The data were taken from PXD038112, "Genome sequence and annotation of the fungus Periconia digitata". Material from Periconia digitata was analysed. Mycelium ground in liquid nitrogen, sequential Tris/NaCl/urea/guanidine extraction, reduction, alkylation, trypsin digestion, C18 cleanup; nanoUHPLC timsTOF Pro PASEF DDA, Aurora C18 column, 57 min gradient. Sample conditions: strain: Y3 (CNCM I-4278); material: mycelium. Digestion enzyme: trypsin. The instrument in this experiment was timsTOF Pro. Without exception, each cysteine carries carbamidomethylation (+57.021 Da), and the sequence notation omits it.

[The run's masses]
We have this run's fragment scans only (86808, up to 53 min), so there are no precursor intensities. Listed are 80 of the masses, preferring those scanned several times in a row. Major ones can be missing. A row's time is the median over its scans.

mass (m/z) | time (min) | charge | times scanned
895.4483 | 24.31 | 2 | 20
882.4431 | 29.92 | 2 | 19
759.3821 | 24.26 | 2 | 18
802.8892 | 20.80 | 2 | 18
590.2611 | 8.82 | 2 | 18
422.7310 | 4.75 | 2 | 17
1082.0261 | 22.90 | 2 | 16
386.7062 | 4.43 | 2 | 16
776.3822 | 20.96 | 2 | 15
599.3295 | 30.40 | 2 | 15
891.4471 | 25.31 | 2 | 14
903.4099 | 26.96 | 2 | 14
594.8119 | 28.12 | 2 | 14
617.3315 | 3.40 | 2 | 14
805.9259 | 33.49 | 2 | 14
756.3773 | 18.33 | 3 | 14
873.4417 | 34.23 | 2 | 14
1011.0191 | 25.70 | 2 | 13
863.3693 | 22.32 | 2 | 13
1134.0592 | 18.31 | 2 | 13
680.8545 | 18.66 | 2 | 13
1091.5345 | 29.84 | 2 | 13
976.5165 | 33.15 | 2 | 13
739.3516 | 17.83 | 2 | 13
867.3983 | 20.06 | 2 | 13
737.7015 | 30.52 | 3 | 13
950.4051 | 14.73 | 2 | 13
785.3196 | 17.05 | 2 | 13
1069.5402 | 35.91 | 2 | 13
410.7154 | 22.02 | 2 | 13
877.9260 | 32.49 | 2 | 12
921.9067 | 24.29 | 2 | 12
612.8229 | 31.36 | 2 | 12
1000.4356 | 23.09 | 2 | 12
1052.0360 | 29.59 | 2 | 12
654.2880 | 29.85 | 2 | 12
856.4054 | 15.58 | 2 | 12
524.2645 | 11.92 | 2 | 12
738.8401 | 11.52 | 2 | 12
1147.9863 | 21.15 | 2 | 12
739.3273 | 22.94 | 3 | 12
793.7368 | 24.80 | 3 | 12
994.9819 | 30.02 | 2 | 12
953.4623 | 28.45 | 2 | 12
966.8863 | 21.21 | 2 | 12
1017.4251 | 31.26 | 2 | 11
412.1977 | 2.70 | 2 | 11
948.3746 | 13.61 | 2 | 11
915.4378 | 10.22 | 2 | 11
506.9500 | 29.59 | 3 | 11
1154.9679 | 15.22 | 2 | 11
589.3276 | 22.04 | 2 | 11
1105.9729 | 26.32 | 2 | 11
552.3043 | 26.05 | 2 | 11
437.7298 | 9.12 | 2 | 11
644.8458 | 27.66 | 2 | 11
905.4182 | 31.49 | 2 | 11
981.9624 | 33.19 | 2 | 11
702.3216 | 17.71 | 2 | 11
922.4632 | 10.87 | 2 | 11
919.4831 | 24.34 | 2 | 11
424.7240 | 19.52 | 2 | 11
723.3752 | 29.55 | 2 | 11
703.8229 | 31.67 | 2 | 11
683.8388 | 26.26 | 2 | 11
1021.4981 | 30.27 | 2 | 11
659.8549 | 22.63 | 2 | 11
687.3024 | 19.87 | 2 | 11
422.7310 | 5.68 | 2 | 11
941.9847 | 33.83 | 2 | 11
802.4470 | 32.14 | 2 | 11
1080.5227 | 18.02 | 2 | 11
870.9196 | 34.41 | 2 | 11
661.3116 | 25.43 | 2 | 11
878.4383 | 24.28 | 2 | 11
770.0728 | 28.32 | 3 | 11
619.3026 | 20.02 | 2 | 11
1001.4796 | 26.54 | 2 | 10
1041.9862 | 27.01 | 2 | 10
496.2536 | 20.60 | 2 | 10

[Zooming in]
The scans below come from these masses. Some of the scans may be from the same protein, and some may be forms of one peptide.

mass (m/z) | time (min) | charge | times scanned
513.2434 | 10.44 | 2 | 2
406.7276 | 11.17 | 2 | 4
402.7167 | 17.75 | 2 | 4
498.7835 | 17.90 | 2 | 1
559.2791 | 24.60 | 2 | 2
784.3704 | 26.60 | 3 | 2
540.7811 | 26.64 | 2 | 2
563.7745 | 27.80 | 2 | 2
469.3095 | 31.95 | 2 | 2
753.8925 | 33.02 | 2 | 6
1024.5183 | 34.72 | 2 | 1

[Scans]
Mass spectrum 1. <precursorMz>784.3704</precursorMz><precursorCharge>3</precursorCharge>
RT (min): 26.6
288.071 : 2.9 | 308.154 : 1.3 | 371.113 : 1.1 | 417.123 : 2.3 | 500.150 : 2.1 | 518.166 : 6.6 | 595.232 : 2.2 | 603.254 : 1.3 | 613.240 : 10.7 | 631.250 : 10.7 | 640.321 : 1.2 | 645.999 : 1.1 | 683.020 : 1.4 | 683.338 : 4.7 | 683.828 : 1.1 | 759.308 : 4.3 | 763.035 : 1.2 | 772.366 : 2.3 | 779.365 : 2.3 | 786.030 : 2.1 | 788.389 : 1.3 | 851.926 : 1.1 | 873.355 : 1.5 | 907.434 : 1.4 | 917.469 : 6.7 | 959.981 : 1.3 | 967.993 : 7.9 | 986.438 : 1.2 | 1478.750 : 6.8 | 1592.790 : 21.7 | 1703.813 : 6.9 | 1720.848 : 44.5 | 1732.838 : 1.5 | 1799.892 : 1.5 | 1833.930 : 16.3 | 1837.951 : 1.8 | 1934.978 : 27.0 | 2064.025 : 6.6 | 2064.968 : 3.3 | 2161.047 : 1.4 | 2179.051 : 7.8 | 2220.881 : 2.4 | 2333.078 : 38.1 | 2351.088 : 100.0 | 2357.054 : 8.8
Annotated peaks:
m/z 683.338: y13^2
m/z 1478.750: y14
m/z 1592.790: y15
m/z 1720.848: y16
m/z 1833.930: y17
m/z 917.469: y17^2
m/z 1934.978: y18
m/z 967.993: y18^2
m/z 2064.025: y19
m/z 2179.051: y20
m/z 417.123: b4
m/z 518.166: b5
m/z 631.250: b6
m/z 759.308: b7
m/z 873.355: b8
m/z 986.438: b9
m/z 788.389: y15-NH3^2
m/z 1703.813: y16-NH3
m/z 851.926: y16-H2O^2
m/z 2161.047: y20-H2O
m/z 613.240: b6-H2O
m/z 603.254: a6
m/z 2351.088: prec
Potential peptides:
1. GDDETIQNLSATELDHHLSAGK (very likely)
From: Purine nucleoside phosphorylase (PDIGIT_LOCUS6299, A0A9W4XQ28)

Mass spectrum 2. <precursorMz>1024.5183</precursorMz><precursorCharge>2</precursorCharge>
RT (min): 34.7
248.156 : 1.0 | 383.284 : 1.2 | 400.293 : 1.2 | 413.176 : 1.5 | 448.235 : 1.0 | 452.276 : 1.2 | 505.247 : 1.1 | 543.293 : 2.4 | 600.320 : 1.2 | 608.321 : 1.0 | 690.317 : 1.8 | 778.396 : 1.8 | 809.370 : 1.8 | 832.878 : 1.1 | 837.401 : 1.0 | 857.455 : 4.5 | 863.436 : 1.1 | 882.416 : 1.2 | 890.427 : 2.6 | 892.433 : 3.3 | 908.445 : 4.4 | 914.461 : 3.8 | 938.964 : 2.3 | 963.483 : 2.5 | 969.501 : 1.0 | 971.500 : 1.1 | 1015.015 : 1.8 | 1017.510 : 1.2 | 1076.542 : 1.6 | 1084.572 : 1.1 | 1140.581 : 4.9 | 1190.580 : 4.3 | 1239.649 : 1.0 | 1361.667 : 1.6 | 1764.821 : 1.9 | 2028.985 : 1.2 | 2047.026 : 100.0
Annotated peaks:
m/z 248.156: y2
m/z 448.235: y4
m/z 892.433: y8
m/z 1076.542: y10
m/z 1190.580: y12
m/z 832.878: y17^2
m/z 882.416: y18^2
m/z 938.964: y19^2
m/z 543.293: b5
m/z 600.320: b6
m/z 857.455: b9
m/z 914.461: b10
m/z 971.500: b11
m/z 1084.572: b12
m/z 1015.015: prec-H2O^2
m/z 2047.026: prec
Potential peptides:
1. VAIVCGSGLGGLADTVEAETK with an M+1 precursor (near certain)
From: Purine nucleoside phosphorylase (PDIGIT_LOCUS6299, A0A9W4XQ28)

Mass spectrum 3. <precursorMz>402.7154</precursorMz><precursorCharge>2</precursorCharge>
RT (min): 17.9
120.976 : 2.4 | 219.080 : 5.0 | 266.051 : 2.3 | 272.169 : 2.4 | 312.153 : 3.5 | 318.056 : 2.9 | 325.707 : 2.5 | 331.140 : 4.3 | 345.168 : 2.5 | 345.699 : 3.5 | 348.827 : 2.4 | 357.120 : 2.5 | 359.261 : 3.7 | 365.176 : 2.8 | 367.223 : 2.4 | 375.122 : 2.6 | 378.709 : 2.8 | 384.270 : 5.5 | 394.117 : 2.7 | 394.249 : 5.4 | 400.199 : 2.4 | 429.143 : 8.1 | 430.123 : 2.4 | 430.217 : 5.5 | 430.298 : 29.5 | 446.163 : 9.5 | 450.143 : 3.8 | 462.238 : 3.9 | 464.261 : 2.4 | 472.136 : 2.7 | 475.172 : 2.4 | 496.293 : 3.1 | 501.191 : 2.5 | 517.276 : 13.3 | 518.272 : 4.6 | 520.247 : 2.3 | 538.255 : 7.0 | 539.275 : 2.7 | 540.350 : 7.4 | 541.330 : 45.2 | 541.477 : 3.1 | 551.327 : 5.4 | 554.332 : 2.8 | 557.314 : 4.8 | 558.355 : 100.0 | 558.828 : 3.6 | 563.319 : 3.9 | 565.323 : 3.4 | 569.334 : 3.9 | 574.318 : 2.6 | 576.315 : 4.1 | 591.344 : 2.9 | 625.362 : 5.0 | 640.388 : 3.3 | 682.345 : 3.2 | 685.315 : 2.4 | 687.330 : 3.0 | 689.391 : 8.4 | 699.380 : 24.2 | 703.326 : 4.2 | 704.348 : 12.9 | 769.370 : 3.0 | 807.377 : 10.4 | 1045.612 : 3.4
Annotated peaks:
m/z 359.261: y3
m/z 430.298: y4
m/z 558.355: y5
m/z 689.391: y6
m/z 446.163: b4
m/z 541.330: y5-NH3
m/z 357.120: b3-H2O
m/z 429.143: b4-NH3
m/z 219.080: a2
m/z 331.140: int MQA
Potential peptides:
1. DMQALVK (very likely)
From: Purine nucleoside phosphorylase (PDIGIT_LOCUS6299, A0A9W4XQ28)

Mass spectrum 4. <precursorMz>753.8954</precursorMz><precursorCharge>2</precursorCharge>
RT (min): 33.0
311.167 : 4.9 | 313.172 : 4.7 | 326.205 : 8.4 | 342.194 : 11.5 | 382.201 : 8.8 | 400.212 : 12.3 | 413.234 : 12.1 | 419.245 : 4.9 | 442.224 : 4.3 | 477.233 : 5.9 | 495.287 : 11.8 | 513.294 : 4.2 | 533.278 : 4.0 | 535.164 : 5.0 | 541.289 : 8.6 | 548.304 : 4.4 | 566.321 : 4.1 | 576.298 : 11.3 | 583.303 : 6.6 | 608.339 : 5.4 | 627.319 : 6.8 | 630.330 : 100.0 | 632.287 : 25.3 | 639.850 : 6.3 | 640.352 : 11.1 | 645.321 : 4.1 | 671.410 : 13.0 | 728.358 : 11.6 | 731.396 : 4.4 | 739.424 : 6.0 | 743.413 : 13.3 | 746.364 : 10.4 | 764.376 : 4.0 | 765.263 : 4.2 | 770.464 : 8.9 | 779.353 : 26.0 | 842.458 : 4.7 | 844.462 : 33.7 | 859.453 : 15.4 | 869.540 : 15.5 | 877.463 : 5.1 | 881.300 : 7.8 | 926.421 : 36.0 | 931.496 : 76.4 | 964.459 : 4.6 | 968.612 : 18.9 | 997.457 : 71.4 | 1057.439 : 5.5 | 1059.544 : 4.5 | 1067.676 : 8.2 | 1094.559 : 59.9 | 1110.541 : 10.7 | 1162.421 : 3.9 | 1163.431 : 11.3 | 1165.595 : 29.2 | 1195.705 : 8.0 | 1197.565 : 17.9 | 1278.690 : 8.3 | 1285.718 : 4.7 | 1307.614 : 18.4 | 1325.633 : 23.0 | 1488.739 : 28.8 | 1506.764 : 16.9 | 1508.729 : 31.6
Annotated peaks:
m/z 419.245: y3
m/z 533.278: y4
m/z 630.330: y5
m/z 743.413: y6
m/z 844.462: y7
m/z 931.496: y8
m/z 1094.559: y9
m/z 1165.595: y10
m/z 583.303: y10^2
m/z 1278.690: y11
m/z 639.850: y11^2
m/z 413.234: b4
m/z 576.298: b5
m/z 764.376: b7
m/z 877.463: b8
m/z 645.321: b6-H2O
m/z 746.364: b7-H2O
m/z 859.453: b8-H2O
m/z 548.304: a5
m/z 477.233: int ELAY
Potential peptides:
1. VELAYSTIPNFPR (near certain)
From: Purine nucleoside phosphorylase (PDIGIT_LOCUS6299, A0A9W4XQ28)

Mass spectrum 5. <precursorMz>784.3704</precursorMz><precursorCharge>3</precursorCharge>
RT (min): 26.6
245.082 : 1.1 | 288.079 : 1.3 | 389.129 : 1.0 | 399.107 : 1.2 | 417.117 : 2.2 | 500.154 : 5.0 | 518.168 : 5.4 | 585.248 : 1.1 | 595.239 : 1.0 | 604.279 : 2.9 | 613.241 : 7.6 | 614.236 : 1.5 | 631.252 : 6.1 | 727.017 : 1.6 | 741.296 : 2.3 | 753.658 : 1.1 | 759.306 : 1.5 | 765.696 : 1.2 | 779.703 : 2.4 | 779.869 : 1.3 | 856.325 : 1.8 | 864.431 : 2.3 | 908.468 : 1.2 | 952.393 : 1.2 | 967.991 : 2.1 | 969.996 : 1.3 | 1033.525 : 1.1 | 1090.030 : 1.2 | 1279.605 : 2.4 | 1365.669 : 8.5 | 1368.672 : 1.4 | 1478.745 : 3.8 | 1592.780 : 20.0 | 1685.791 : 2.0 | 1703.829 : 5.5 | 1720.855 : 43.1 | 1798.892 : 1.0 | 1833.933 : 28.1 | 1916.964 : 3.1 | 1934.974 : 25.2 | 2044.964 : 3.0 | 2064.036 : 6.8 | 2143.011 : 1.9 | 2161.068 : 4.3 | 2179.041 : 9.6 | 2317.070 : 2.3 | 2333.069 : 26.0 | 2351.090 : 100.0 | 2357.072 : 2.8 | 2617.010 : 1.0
The same precursor as scan 1 and at about the same time. Recurring here: scan 1's y14, y15, y16, y17, y18, y18^2, y19 and y20.
Annotated peaks:
m/z 864.431: y8
m/z 1365.669: y13
m/z 1478.745: y14
m/z 1592.780: y15
m/z 1720.855: y16
m/z 1833.933: y17
m/z 1934.974: y18
m/z 967.991: y18^2
m/z 2064.036: y19
m/z 2179.041: y20
m/z 1090.030: y20^2
m/z 727.017: y20^3
m/z 288.079: b3
m/z 417.117: b4
m/z 518.168: b5
m/z 631.252: b6
m/z 759.306: b7
m/z 1703.829: y16-NH3
m/z 908.468: y17-H2O^2
m/z 1916.964: y18-H2O
m/z 2161.068: y20-H2O
m/z 399.107: b4-H2O
m/z 500.154: b5-H2O
m/z 613.241: b6-H2O
m/z 741.296: b7-H2O
m/z 856.325: b8-NH3
m/z 389.129: a4
m/z 2351.090: prec
Potential peptides:
1. GDDETIQNLSATELDHHLSAGK (very likely)
From: Purine nucleoside phosphorylase (PDIGIT_LOCUS6299, A0A9W4XQ28)

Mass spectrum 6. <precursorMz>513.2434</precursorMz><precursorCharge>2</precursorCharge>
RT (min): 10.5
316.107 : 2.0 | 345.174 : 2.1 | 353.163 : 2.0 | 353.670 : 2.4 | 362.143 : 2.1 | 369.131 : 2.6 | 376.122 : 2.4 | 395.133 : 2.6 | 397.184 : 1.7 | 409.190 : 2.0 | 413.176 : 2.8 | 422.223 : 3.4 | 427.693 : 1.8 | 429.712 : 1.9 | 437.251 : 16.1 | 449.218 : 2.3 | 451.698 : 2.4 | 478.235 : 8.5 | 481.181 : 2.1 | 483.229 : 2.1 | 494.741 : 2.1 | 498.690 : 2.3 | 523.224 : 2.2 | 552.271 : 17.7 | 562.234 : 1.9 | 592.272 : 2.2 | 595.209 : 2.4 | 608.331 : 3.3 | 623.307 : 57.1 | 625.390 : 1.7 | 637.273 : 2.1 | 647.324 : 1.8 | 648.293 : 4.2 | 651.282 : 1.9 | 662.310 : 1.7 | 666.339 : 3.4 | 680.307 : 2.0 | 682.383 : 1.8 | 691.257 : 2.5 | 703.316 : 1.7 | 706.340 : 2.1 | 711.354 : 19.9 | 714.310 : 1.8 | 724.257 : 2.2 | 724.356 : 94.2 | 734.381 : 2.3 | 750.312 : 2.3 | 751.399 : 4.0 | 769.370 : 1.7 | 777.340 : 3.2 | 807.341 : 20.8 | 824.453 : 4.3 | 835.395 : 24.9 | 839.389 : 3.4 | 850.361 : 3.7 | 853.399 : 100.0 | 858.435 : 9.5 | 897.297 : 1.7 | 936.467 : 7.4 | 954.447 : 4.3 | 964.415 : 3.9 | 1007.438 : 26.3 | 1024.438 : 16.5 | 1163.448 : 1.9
Annotated peaks:
m/z 437.251: y3
m/z 552.271: y4
m/z 623.307: y5
m/z 724.356: y6
m/z 853.399: y7
m/z 954.447: y8
m/z 706.340: y6-H2O
m/z 353.670: y6-H2O^2
m/z 835.395: y7-H2O
Potential peptides:
1. ATETADYVR (near certain)
From: Purine nucleoside phosphorylase (PDIGIT_LOCUS6299, A0A9W4XQ28)

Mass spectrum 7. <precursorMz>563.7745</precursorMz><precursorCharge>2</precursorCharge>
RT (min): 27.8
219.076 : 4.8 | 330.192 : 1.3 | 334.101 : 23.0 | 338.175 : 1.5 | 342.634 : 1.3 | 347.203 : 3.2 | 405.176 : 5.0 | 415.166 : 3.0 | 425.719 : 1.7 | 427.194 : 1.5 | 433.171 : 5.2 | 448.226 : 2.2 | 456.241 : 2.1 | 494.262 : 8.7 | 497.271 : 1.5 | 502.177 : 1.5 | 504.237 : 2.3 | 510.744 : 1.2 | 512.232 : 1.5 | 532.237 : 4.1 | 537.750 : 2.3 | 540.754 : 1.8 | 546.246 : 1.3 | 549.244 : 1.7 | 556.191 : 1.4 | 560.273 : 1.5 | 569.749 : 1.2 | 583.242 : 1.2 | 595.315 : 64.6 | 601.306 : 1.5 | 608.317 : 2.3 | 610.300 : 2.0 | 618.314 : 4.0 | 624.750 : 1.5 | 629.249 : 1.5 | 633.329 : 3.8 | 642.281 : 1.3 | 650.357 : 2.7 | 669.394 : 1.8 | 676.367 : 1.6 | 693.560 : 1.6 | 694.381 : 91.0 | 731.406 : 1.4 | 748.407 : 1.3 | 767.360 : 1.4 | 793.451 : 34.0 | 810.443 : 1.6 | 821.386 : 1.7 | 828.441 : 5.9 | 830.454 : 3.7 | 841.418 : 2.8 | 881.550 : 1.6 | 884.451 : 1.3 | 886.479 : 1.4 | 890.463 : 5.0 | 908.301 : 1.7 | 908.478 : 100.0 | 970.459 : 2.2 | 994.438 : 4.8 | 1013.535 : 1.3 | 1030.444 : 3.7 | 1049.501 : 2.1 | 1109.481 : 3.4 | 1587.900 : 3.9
Annotated peaks:
m/z 347.203: y3
m/z 494.262: y4
m/z 595.315: y5
m/z 694.381: y6
m/z 793.451: y7
m/z 908.478: y8
m/z 219.076: b2
m/z 334.101: b3
m/z 433.171: b4
m/z 532.237: b5
m/z 676.367: y6-H2O
m/z 890.463: y8-H2O
m/z 415.166: b4-H2O
m/z 405.176: a4
Potential peptides:
1. SMDVVTFATR (near certain)
From: Purine nucleoside phosphorylase (PDIGIT_LOCUS6299, A0A9W4XQ28)

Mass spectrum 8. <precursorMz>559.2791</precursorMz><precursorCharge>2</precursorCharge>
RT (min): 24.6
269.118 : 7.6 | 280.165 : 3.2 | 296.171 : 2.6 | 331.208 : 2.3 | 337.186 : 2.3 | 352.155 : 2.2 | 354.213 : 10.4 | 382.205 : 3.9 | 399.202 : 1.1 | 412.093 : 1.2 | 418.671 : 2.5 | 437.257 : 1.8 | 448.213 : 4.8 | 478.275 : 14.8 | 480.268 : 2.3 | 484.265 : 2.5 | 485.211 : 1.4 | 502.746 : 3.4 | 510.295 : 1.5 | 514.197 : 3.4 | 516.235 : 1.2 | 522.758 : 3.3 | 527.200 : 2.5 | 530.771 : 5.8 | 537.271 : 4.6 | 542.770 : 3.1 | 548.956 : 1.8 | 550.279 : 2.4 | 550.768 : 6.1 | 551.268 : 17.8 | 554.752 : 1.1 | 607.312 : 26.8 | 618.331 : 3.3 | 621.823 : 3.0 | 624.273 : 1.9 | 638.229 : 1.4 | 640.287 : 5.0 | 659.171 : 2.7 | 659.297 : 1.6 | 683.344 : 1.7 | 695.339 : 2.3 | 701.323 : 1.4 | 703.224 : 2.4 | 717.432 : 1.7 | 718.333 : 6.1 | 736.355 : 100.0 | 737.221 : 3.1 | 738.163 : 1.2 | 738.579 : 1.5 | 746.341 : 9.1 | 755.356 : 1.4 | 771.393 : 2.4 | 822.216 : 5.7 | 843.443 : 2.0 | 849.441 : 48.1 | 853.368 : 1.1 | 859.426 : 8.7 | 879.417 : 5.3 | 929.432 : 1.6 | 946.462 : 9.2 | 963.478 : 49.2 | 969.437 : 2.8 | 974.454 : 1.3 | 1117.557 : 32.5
Annotated peaks:
m/z 331.208: y3
m/z 478.275: y4
m/z 607.312: y5
m/z 736.355: y6
m/z 849.441: y7
m/z 963.478: y8
m/z 530.771: y9^2
m/z 269.118: b3
m/z 382.205: b4
m/z 640.287: b6
m/z 718.333: y6-H2O
m/z 946.462: y8-NH3
m/z 354.213: a4
m/z 550.279: prec-H2O^2
m/z 550.768: prec-NH3^2
m/z 1117.557: prec
Potential peptides:
1. GPNIEEFGVR (near certain)
From: Purine nucleoside phosphorylase (PDIGIT_LOCUS6299, A0A9W4XQ28)

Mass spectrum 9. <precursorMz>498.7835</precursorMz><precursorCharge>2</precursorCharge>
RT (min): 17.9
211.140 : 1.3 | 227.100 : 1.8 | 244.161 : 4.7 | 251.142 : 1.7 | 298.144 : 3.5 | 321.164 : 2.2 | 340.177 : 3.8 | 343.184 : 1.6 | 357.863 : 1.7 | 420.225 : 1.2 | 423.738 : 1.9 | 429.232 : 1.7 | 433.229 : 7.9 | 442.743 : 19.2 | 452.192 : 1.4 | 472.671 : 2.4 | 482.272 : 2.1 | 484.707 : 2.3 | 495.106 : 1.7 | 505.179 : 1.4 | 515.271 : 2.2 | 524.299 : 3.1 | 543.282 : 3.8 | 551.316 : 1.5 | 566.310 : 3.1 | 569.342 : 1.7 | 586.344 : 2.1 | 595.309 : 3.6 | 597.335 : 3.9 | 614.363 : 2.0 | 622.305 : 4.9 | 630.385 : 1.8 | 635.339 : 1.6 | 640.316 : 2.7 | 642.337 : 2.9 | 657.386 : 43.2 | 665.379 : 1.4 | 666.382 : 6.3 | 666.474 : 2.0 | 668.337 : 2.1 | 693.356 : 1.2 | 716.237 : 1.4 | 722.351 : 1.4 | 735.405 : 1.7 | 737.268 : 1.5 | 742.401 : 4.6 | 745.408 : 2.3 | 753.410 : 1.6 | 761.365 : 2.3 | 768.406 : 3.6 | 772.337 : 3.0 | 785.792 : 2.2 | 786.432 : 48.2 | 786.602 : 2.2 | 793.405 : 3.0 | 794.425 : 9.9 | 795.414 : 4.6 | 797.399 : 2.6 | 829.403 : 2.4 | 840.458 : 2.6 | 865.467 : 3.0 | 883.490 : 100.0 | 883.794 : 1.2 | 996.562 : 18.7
Annotated peaks:
m/z 244.161: y2
m/z 586.344: y5
m/z 657.386: y6
m/z 786.432: y7
m/z 883.490: y8
m/z 211.140: b2
m/z 340.177: b3
m/z 524.299: b5
m/z 753.410: b7
m/z 768.406: y7-H2O
m/z 865.467: y8-H2O
m/z 635.339: b6-NH3
m/z 735.405: b7-H2O
m/z 996.562: prec
m/z 227.100: int PE
Potential peptides:
1. LPEALQTPK (near certain)
From: Purine nucleoside phosphorylase (PDIGIT_LOCUS6299, A0A9W4XQ28)

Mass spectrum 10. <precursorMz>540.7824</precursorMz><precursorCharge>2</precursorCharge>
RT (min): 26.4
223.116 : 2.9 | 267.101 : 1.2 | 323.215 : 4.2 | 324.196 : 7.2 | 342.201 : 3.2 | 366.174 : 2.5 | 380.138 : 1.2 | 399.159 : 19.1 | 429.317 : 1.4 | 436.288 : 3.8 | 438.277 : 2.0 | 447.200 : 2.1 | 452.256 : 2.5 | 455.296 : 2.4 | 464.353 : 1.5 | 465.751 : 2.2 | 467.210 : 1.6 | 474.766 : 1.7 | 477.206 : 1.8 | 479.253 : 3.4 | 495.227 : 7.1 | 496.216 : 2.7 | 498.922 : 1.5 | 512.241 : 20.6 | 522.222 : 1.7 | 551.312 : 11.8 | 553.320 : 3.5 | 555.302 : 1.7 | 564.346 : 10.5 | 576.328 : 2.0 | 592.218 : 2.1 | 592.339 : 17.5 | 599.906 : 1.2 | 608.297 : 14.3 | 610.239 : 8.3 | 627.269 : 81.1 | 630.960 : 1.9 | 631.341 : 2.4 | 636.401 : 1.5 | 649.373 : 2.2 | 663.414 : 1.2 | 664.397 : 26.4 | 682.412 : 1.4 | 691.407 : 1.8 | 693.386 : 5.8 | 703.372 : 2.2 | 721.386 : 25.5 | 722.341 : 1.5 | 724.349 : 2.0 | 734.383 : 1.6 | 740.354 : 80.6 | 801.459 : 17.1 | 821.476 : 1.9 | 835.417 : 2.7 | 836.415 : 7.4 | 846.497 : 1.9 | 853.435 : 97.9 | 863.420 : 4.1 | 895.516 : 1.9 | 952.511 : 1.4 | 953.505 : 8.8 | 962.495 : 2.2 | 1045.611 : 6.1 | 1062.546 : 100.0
Annotated peaks:
m/z 399.159: y3
m/z 512.241: y4
m/z 627.269: y5
m/z 740.354: y6
m/z 853.435: y7
m/z 952.511: y8
m/z 682.412: b6
m/z 474.766: b8^2
m/z 495.227: y4-NH3
m/z 610.239: y5-NH3
m/z 722.341: y6-H2O
m/z 835.417: y7-H2O
m/z 836.415: y7-NH3
m/z 324.196: b3-NH3
m/z 436.288: b4-H2O
m/z 551.312: b5-H2O
m/z 664.397: b6-H2O
m/z 801.459: b7-H2O
m/z 465.751: b8-H2O^2
m/z 342.201: int LLD
m/z 366.174: int DLH
Potential peptides:
1. QVLLDLHEN (near certain)
From: Purine nucleoside phosphorylase (PDIGIT_LOCUS6299, A0A9W4XQ28)

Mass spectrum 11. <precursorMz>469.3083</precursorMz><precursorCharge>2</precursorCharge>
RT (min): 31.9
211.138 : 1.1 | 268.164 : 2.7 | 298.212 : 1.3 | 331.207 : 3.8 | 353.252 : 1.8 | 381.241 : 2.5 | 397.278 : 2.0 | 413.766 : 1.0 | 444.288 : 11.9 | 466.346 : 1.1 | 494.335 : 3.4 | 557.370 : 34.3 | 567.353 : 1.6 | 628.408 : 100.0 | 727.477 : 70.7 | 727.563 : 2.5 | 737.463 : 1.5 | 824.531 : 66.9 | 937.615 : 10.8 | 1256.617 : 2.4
Annotated peaks:
m/z 331.207: y3
m/z 444.288: y4
m/z 557.370: y5
m/z 628.408: y6
m/z 727.477: y7
m/z 824.531: y8
m/z 381.241: b4
m/z 494.335: b5
m/z 353.252: a4
m/z 937.615: prec
m/z 268.164: int PVA
m/z 298.212: int ALL
m/z 397.278: int VALL
Potential peptides:
1. LPVALLVGR (near certain)
From: Purine nucleoside phosphorylase (PDIGIT_LOCUS6299, A0A9W4XQ28)

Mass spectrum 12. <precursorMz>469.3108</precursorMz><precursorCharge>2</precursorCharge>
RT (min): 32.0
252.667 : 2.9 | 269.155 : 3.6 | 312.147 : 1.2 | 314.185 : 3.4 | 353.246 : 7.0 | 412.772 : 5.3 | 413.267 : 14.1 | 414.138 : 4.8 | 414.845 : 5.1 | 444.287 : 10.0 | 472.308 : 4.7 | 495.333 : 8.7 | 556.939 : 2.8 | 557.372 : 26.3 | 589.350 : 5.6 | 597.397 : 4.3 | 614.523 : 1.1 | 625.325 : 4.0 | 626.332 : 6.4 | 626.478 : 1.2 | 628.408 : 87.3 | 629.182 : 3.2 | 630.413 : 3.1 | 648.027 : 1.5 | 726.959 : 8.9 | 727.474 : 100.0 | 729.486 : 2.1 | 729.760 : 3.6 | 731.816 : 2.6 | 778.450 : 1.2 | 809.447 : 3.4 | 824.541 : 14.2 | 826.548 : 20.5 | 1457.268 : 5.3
The same precursor as scan 11 and at about the same time. Shared peaks include scan 11's y4, y5, y6, y7 and y8.
Annotated peaks:
m/z 444.287: y4
m/z 557.372: y5
m/z 628.408: y6
m/z 727.474: y7
m/z 824.541: y8
m/z 412.772: y8^2
m/z 314.185: y3-NH3
Potential peptides:
1. LPVALLVGR (near certain)
From: Purine nucleoside phosphorylase (PDIGIT_LOCUS6299, A0A9W4XQ28)

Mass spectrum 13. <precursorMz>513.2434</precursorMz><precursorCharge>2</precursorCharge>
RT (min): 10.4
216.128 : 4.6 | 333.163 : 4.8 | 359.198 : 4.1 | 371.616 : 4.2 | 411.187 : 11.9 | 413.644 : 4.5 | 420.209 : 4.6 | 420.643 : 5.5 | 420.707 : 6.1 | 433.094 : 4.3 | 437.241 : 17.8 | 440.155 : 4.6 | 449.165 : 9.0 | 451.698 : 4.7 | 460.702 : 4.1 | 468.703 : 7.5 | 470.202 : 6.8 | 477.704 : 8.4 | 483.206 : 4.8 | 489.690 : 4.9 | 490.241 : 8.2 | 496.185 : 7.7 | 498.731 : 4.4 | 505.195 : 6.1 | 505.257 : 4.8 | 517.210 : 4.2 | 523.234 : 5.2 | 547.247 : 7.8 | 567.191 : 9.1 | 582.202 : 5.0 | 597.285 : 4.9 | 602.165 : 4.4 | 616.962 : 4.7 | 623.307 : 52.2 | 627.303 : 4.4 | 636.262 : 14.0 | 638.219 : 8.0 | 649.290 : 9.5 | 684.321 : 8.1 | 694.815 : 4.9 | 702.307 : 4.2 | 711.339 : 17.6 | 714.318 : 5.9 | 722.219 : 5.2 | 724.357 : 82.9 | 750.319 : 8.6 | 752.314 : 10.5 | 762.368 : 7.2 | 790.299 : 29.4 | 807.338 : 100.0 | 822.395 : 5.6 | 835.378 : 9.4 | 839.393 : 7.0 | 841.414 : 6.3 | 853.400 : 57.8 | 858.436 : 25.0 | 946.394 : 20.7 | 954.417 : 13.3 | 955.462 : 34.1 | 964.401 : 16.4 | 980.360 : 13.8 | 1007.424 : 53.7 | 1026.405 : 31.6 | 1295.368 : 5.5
Same precursor as scan 6 and at about the same time. Recurring here: that scan's y5, y6 and y7.
Annotated peaks:
m/z 623.307: y5
m/z 724.357: y6
m/z 853.400: y7
m/z 752.314: b7
m/z 835.378: y7-H2O
Potential peptides:
1. ATETADYVR (very likely)
From: Purine nucleoside phosphorylase (PDIGIT_LOCUS6299, A0A9W4XQ28)

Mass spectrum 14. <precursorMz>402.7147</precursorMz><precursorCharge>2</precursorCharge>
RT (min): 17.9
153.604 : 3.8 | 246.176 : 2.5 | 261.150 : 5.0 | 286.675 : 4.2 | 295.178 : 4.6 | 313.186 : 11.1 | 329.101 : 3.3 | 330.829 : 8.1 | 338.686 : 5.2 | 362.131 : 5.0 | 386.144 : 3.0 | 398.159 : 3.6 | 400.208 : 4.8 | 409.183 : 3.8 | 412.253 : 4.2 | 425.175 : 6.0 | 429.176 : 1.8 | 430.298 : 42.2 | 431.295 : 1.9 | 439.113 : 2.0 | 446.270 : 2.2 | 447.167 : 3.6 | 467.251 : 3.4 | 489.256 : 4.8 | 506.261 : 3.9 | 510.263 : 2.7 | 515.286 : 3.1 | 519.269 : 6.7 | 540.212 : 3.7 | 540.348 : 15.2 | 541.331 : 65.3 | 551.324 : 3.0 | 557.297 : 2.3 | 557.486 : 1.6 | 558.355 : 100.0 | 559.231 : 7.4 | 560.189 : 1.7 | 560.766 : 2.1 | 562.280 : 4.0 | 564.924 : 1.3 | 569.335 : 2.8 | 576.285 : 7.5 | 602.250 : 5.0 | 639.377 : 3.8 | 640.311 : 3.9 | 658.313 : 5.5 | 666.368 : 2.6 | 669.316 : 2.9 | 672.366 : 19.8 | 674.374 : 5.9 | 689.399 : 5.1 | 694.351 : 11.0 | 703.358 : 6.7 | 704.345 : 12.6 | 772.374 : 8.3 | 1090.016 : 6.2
The same precursor as scan 3 and at about the same time. Shared peaks include that scan's y4, y5 and y6.
Annotated peaks:
m/z 430.298: y4
m/z 558.355: y5
m/z 689.399: y6
m/z 658.313: b6
m/z 541.331: y5-NH3
m/z 672.366: y6-NH3
m/z 640.311: b6-H2O
m/z 313.186: int QAL
m/z 412.253: int QALV
Potential peptides:
1. DMQALVK (very likely)
From: Purine nucleoside phosphorylase (PDIGIT_LOCUS6299, A0A9W4XQ28)

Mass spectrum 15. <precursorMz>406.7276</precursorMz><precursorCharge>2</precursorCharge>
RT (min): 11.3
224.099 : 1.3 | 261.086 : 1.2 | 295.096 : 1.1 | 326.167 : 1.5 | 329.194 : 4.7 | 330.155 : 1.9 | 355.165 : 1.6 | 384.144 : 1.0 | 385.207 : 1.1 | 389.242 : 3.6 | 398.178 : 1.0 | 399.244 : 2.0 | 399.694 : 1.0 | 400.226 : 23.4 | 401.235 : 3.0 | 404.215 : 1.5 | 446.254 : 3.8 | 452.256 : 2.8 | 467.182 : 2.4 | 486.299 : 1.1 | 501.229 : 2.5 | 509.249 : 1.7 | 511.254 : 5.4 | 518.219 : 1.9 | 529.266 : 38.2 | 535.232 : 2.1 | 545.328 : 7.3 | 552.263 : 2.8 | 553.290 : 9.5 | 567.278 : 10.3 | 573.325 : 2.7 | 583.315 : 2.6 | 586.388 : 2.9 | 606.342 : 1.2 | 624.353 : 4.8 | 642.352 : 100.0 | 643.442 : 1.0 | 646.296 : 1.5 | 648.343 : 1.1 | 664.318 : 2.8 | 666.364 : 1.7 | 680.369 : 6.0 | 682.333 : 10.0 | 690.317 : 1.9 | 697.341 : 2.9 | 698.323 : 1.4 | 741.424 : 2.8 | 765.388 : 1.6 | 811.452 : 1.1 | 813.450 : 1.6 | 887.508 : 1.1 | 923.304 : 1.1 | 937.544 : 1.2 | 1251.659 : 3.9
Annotated peaks:
m/z 329.194: y3
m/z 400.226: y4
m/z 529.266: y5
m/z 642.352: y6
m/z 741.424: y7
m/z 511.254: y5-H2O
m/z 624.353: y6-H2O
Potential peptides:
1. AVLEAGPR (very likely)
From: Purine nucleoside phosphorylase (PDIGIT_LOCUS6299, A0A9W4XQ28)

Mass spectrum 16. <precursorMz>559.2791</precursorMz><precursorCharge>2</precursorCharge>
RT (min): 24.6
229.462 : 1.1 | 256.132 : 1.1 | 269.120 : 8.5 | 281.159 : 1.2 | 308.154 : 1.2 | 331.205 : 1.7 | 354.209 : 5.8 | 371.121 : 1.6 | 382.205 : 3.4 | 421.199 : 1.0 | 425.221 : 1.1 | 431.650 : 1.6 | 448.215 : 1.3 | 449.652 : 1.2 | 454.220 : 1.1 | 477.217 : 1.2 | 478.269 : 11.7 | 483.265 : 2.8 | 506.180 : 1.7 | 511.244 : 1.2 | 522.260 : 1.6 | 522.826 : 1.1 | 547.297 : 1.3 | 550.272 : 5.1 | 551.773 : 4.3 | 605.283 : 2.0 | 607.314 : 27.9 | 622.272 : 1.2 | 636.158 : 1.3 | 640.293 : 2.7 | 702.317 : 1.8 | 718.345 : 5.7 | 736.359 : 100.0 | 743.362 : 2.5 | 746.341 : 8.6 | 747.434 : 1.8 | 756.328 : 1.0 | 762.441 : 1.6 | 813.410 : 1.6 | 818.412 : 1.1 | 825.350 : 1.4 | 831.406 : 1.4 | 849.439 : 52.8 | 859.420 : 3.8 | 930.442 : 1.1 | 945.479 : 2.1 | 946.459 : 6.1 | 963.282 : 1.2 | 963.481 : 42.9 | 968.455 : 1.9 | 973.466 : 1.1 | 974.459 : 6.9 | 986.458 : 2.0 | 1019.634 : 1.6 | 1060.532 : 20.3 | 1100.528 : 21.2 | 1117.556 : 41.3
Same precursor as scan 8 and at about the same time. The peaks in common include that scan's b4, b6, y3, y4, y5, y6, y7 and y8.
Annotated peaks:
m/z 331.205: y3
m/z 478.269: y4
m/z 607.314: y5
m/z 736.359: y6
m/z 849.439: y7
m/z 425.221: y7^2
m/z 963.481: y8
m/z 1060.532: y9
m/z 269.120: b3
m/z 382.205: b4
m/z 511.244: b5
m/z 640.293: b6
m/z 718.345: y6-H2O
m/z 945.479: y8-H2O
m/z 946.459: y8-NH3
m/z 522.260: y9-NH3^2
m/z 622.272: b6-H2O
m/z 354.209: a4
m/z 550.272: prec-H2O^2
m/z 1117.556: prec
Potential peptides:
1. GPNIEEFGVR (near certain)
From: Purine nucleoside phosphorylase (PDIGIT_LOCUS6299, A0A9W4XQ28)

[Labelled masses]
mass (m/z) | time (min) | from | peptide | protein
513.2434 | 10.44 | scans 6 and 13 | ATETADYVR | Purine nucleoside phosphorylase (A0A9W4XQ28)
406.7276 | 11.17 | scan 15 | AVLEAGPR | Purine nucleoside phosphorylase (A0A9W4XQ28)
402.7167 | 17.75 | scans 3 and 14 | DMQALVK | Purine nucleoside phosphorylase (A0A9W4XQ28)
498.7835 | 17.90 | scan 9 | LPEALQTPK | Purine nucleoside phosphorylase (A0A9W4XQ28)
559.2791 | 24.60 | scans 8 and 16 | GPNIEEFGVR | Purine nucleoside phosphorylase (A0A9W4XQ28)
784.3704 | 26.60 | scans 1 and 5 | GDDETIQNLSATELDHHLSAGK | Purine nucleoside phosphorylase (A0A9W4XQ28)
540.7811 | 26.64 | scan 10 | QVLLDLHEN | Purine nucleoside phosphorylase (A0A9W4XQ28)
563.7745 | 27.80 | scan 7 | SMDVVTFATR | Purine nucleoside phosphorylase (A0A9W4XQ28)
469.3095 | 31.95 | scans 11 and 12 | LPVALLVGR | Purine nucleoside phosphorylase (A0A9W4XQ28)
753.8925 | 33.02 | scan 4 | VELAYSTIPNFPR | Purine nucleoside phosphorylase (A0A9W4XQ28)
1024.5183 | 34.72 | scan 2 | VAIVCGSGLGGLADTVEAETK with an M+1 precursor | Purine nucleoside phosphorylase (A0A9W4XQ28)

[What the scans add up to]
- Scans 1, 2, 3, 4, 5, 6, 7, 8, 9, 10, 11, 12, 13, 14, 15 and 16: 11 peptides of Purine nucleoside phosphorylase (PDIGIT_LOCUS6299, A0A9W4XQ28). These scans cover residues 16-24, 27-69, 89-97, 105-114, 162-171, 261-290 and 306-321 of its 321 residues.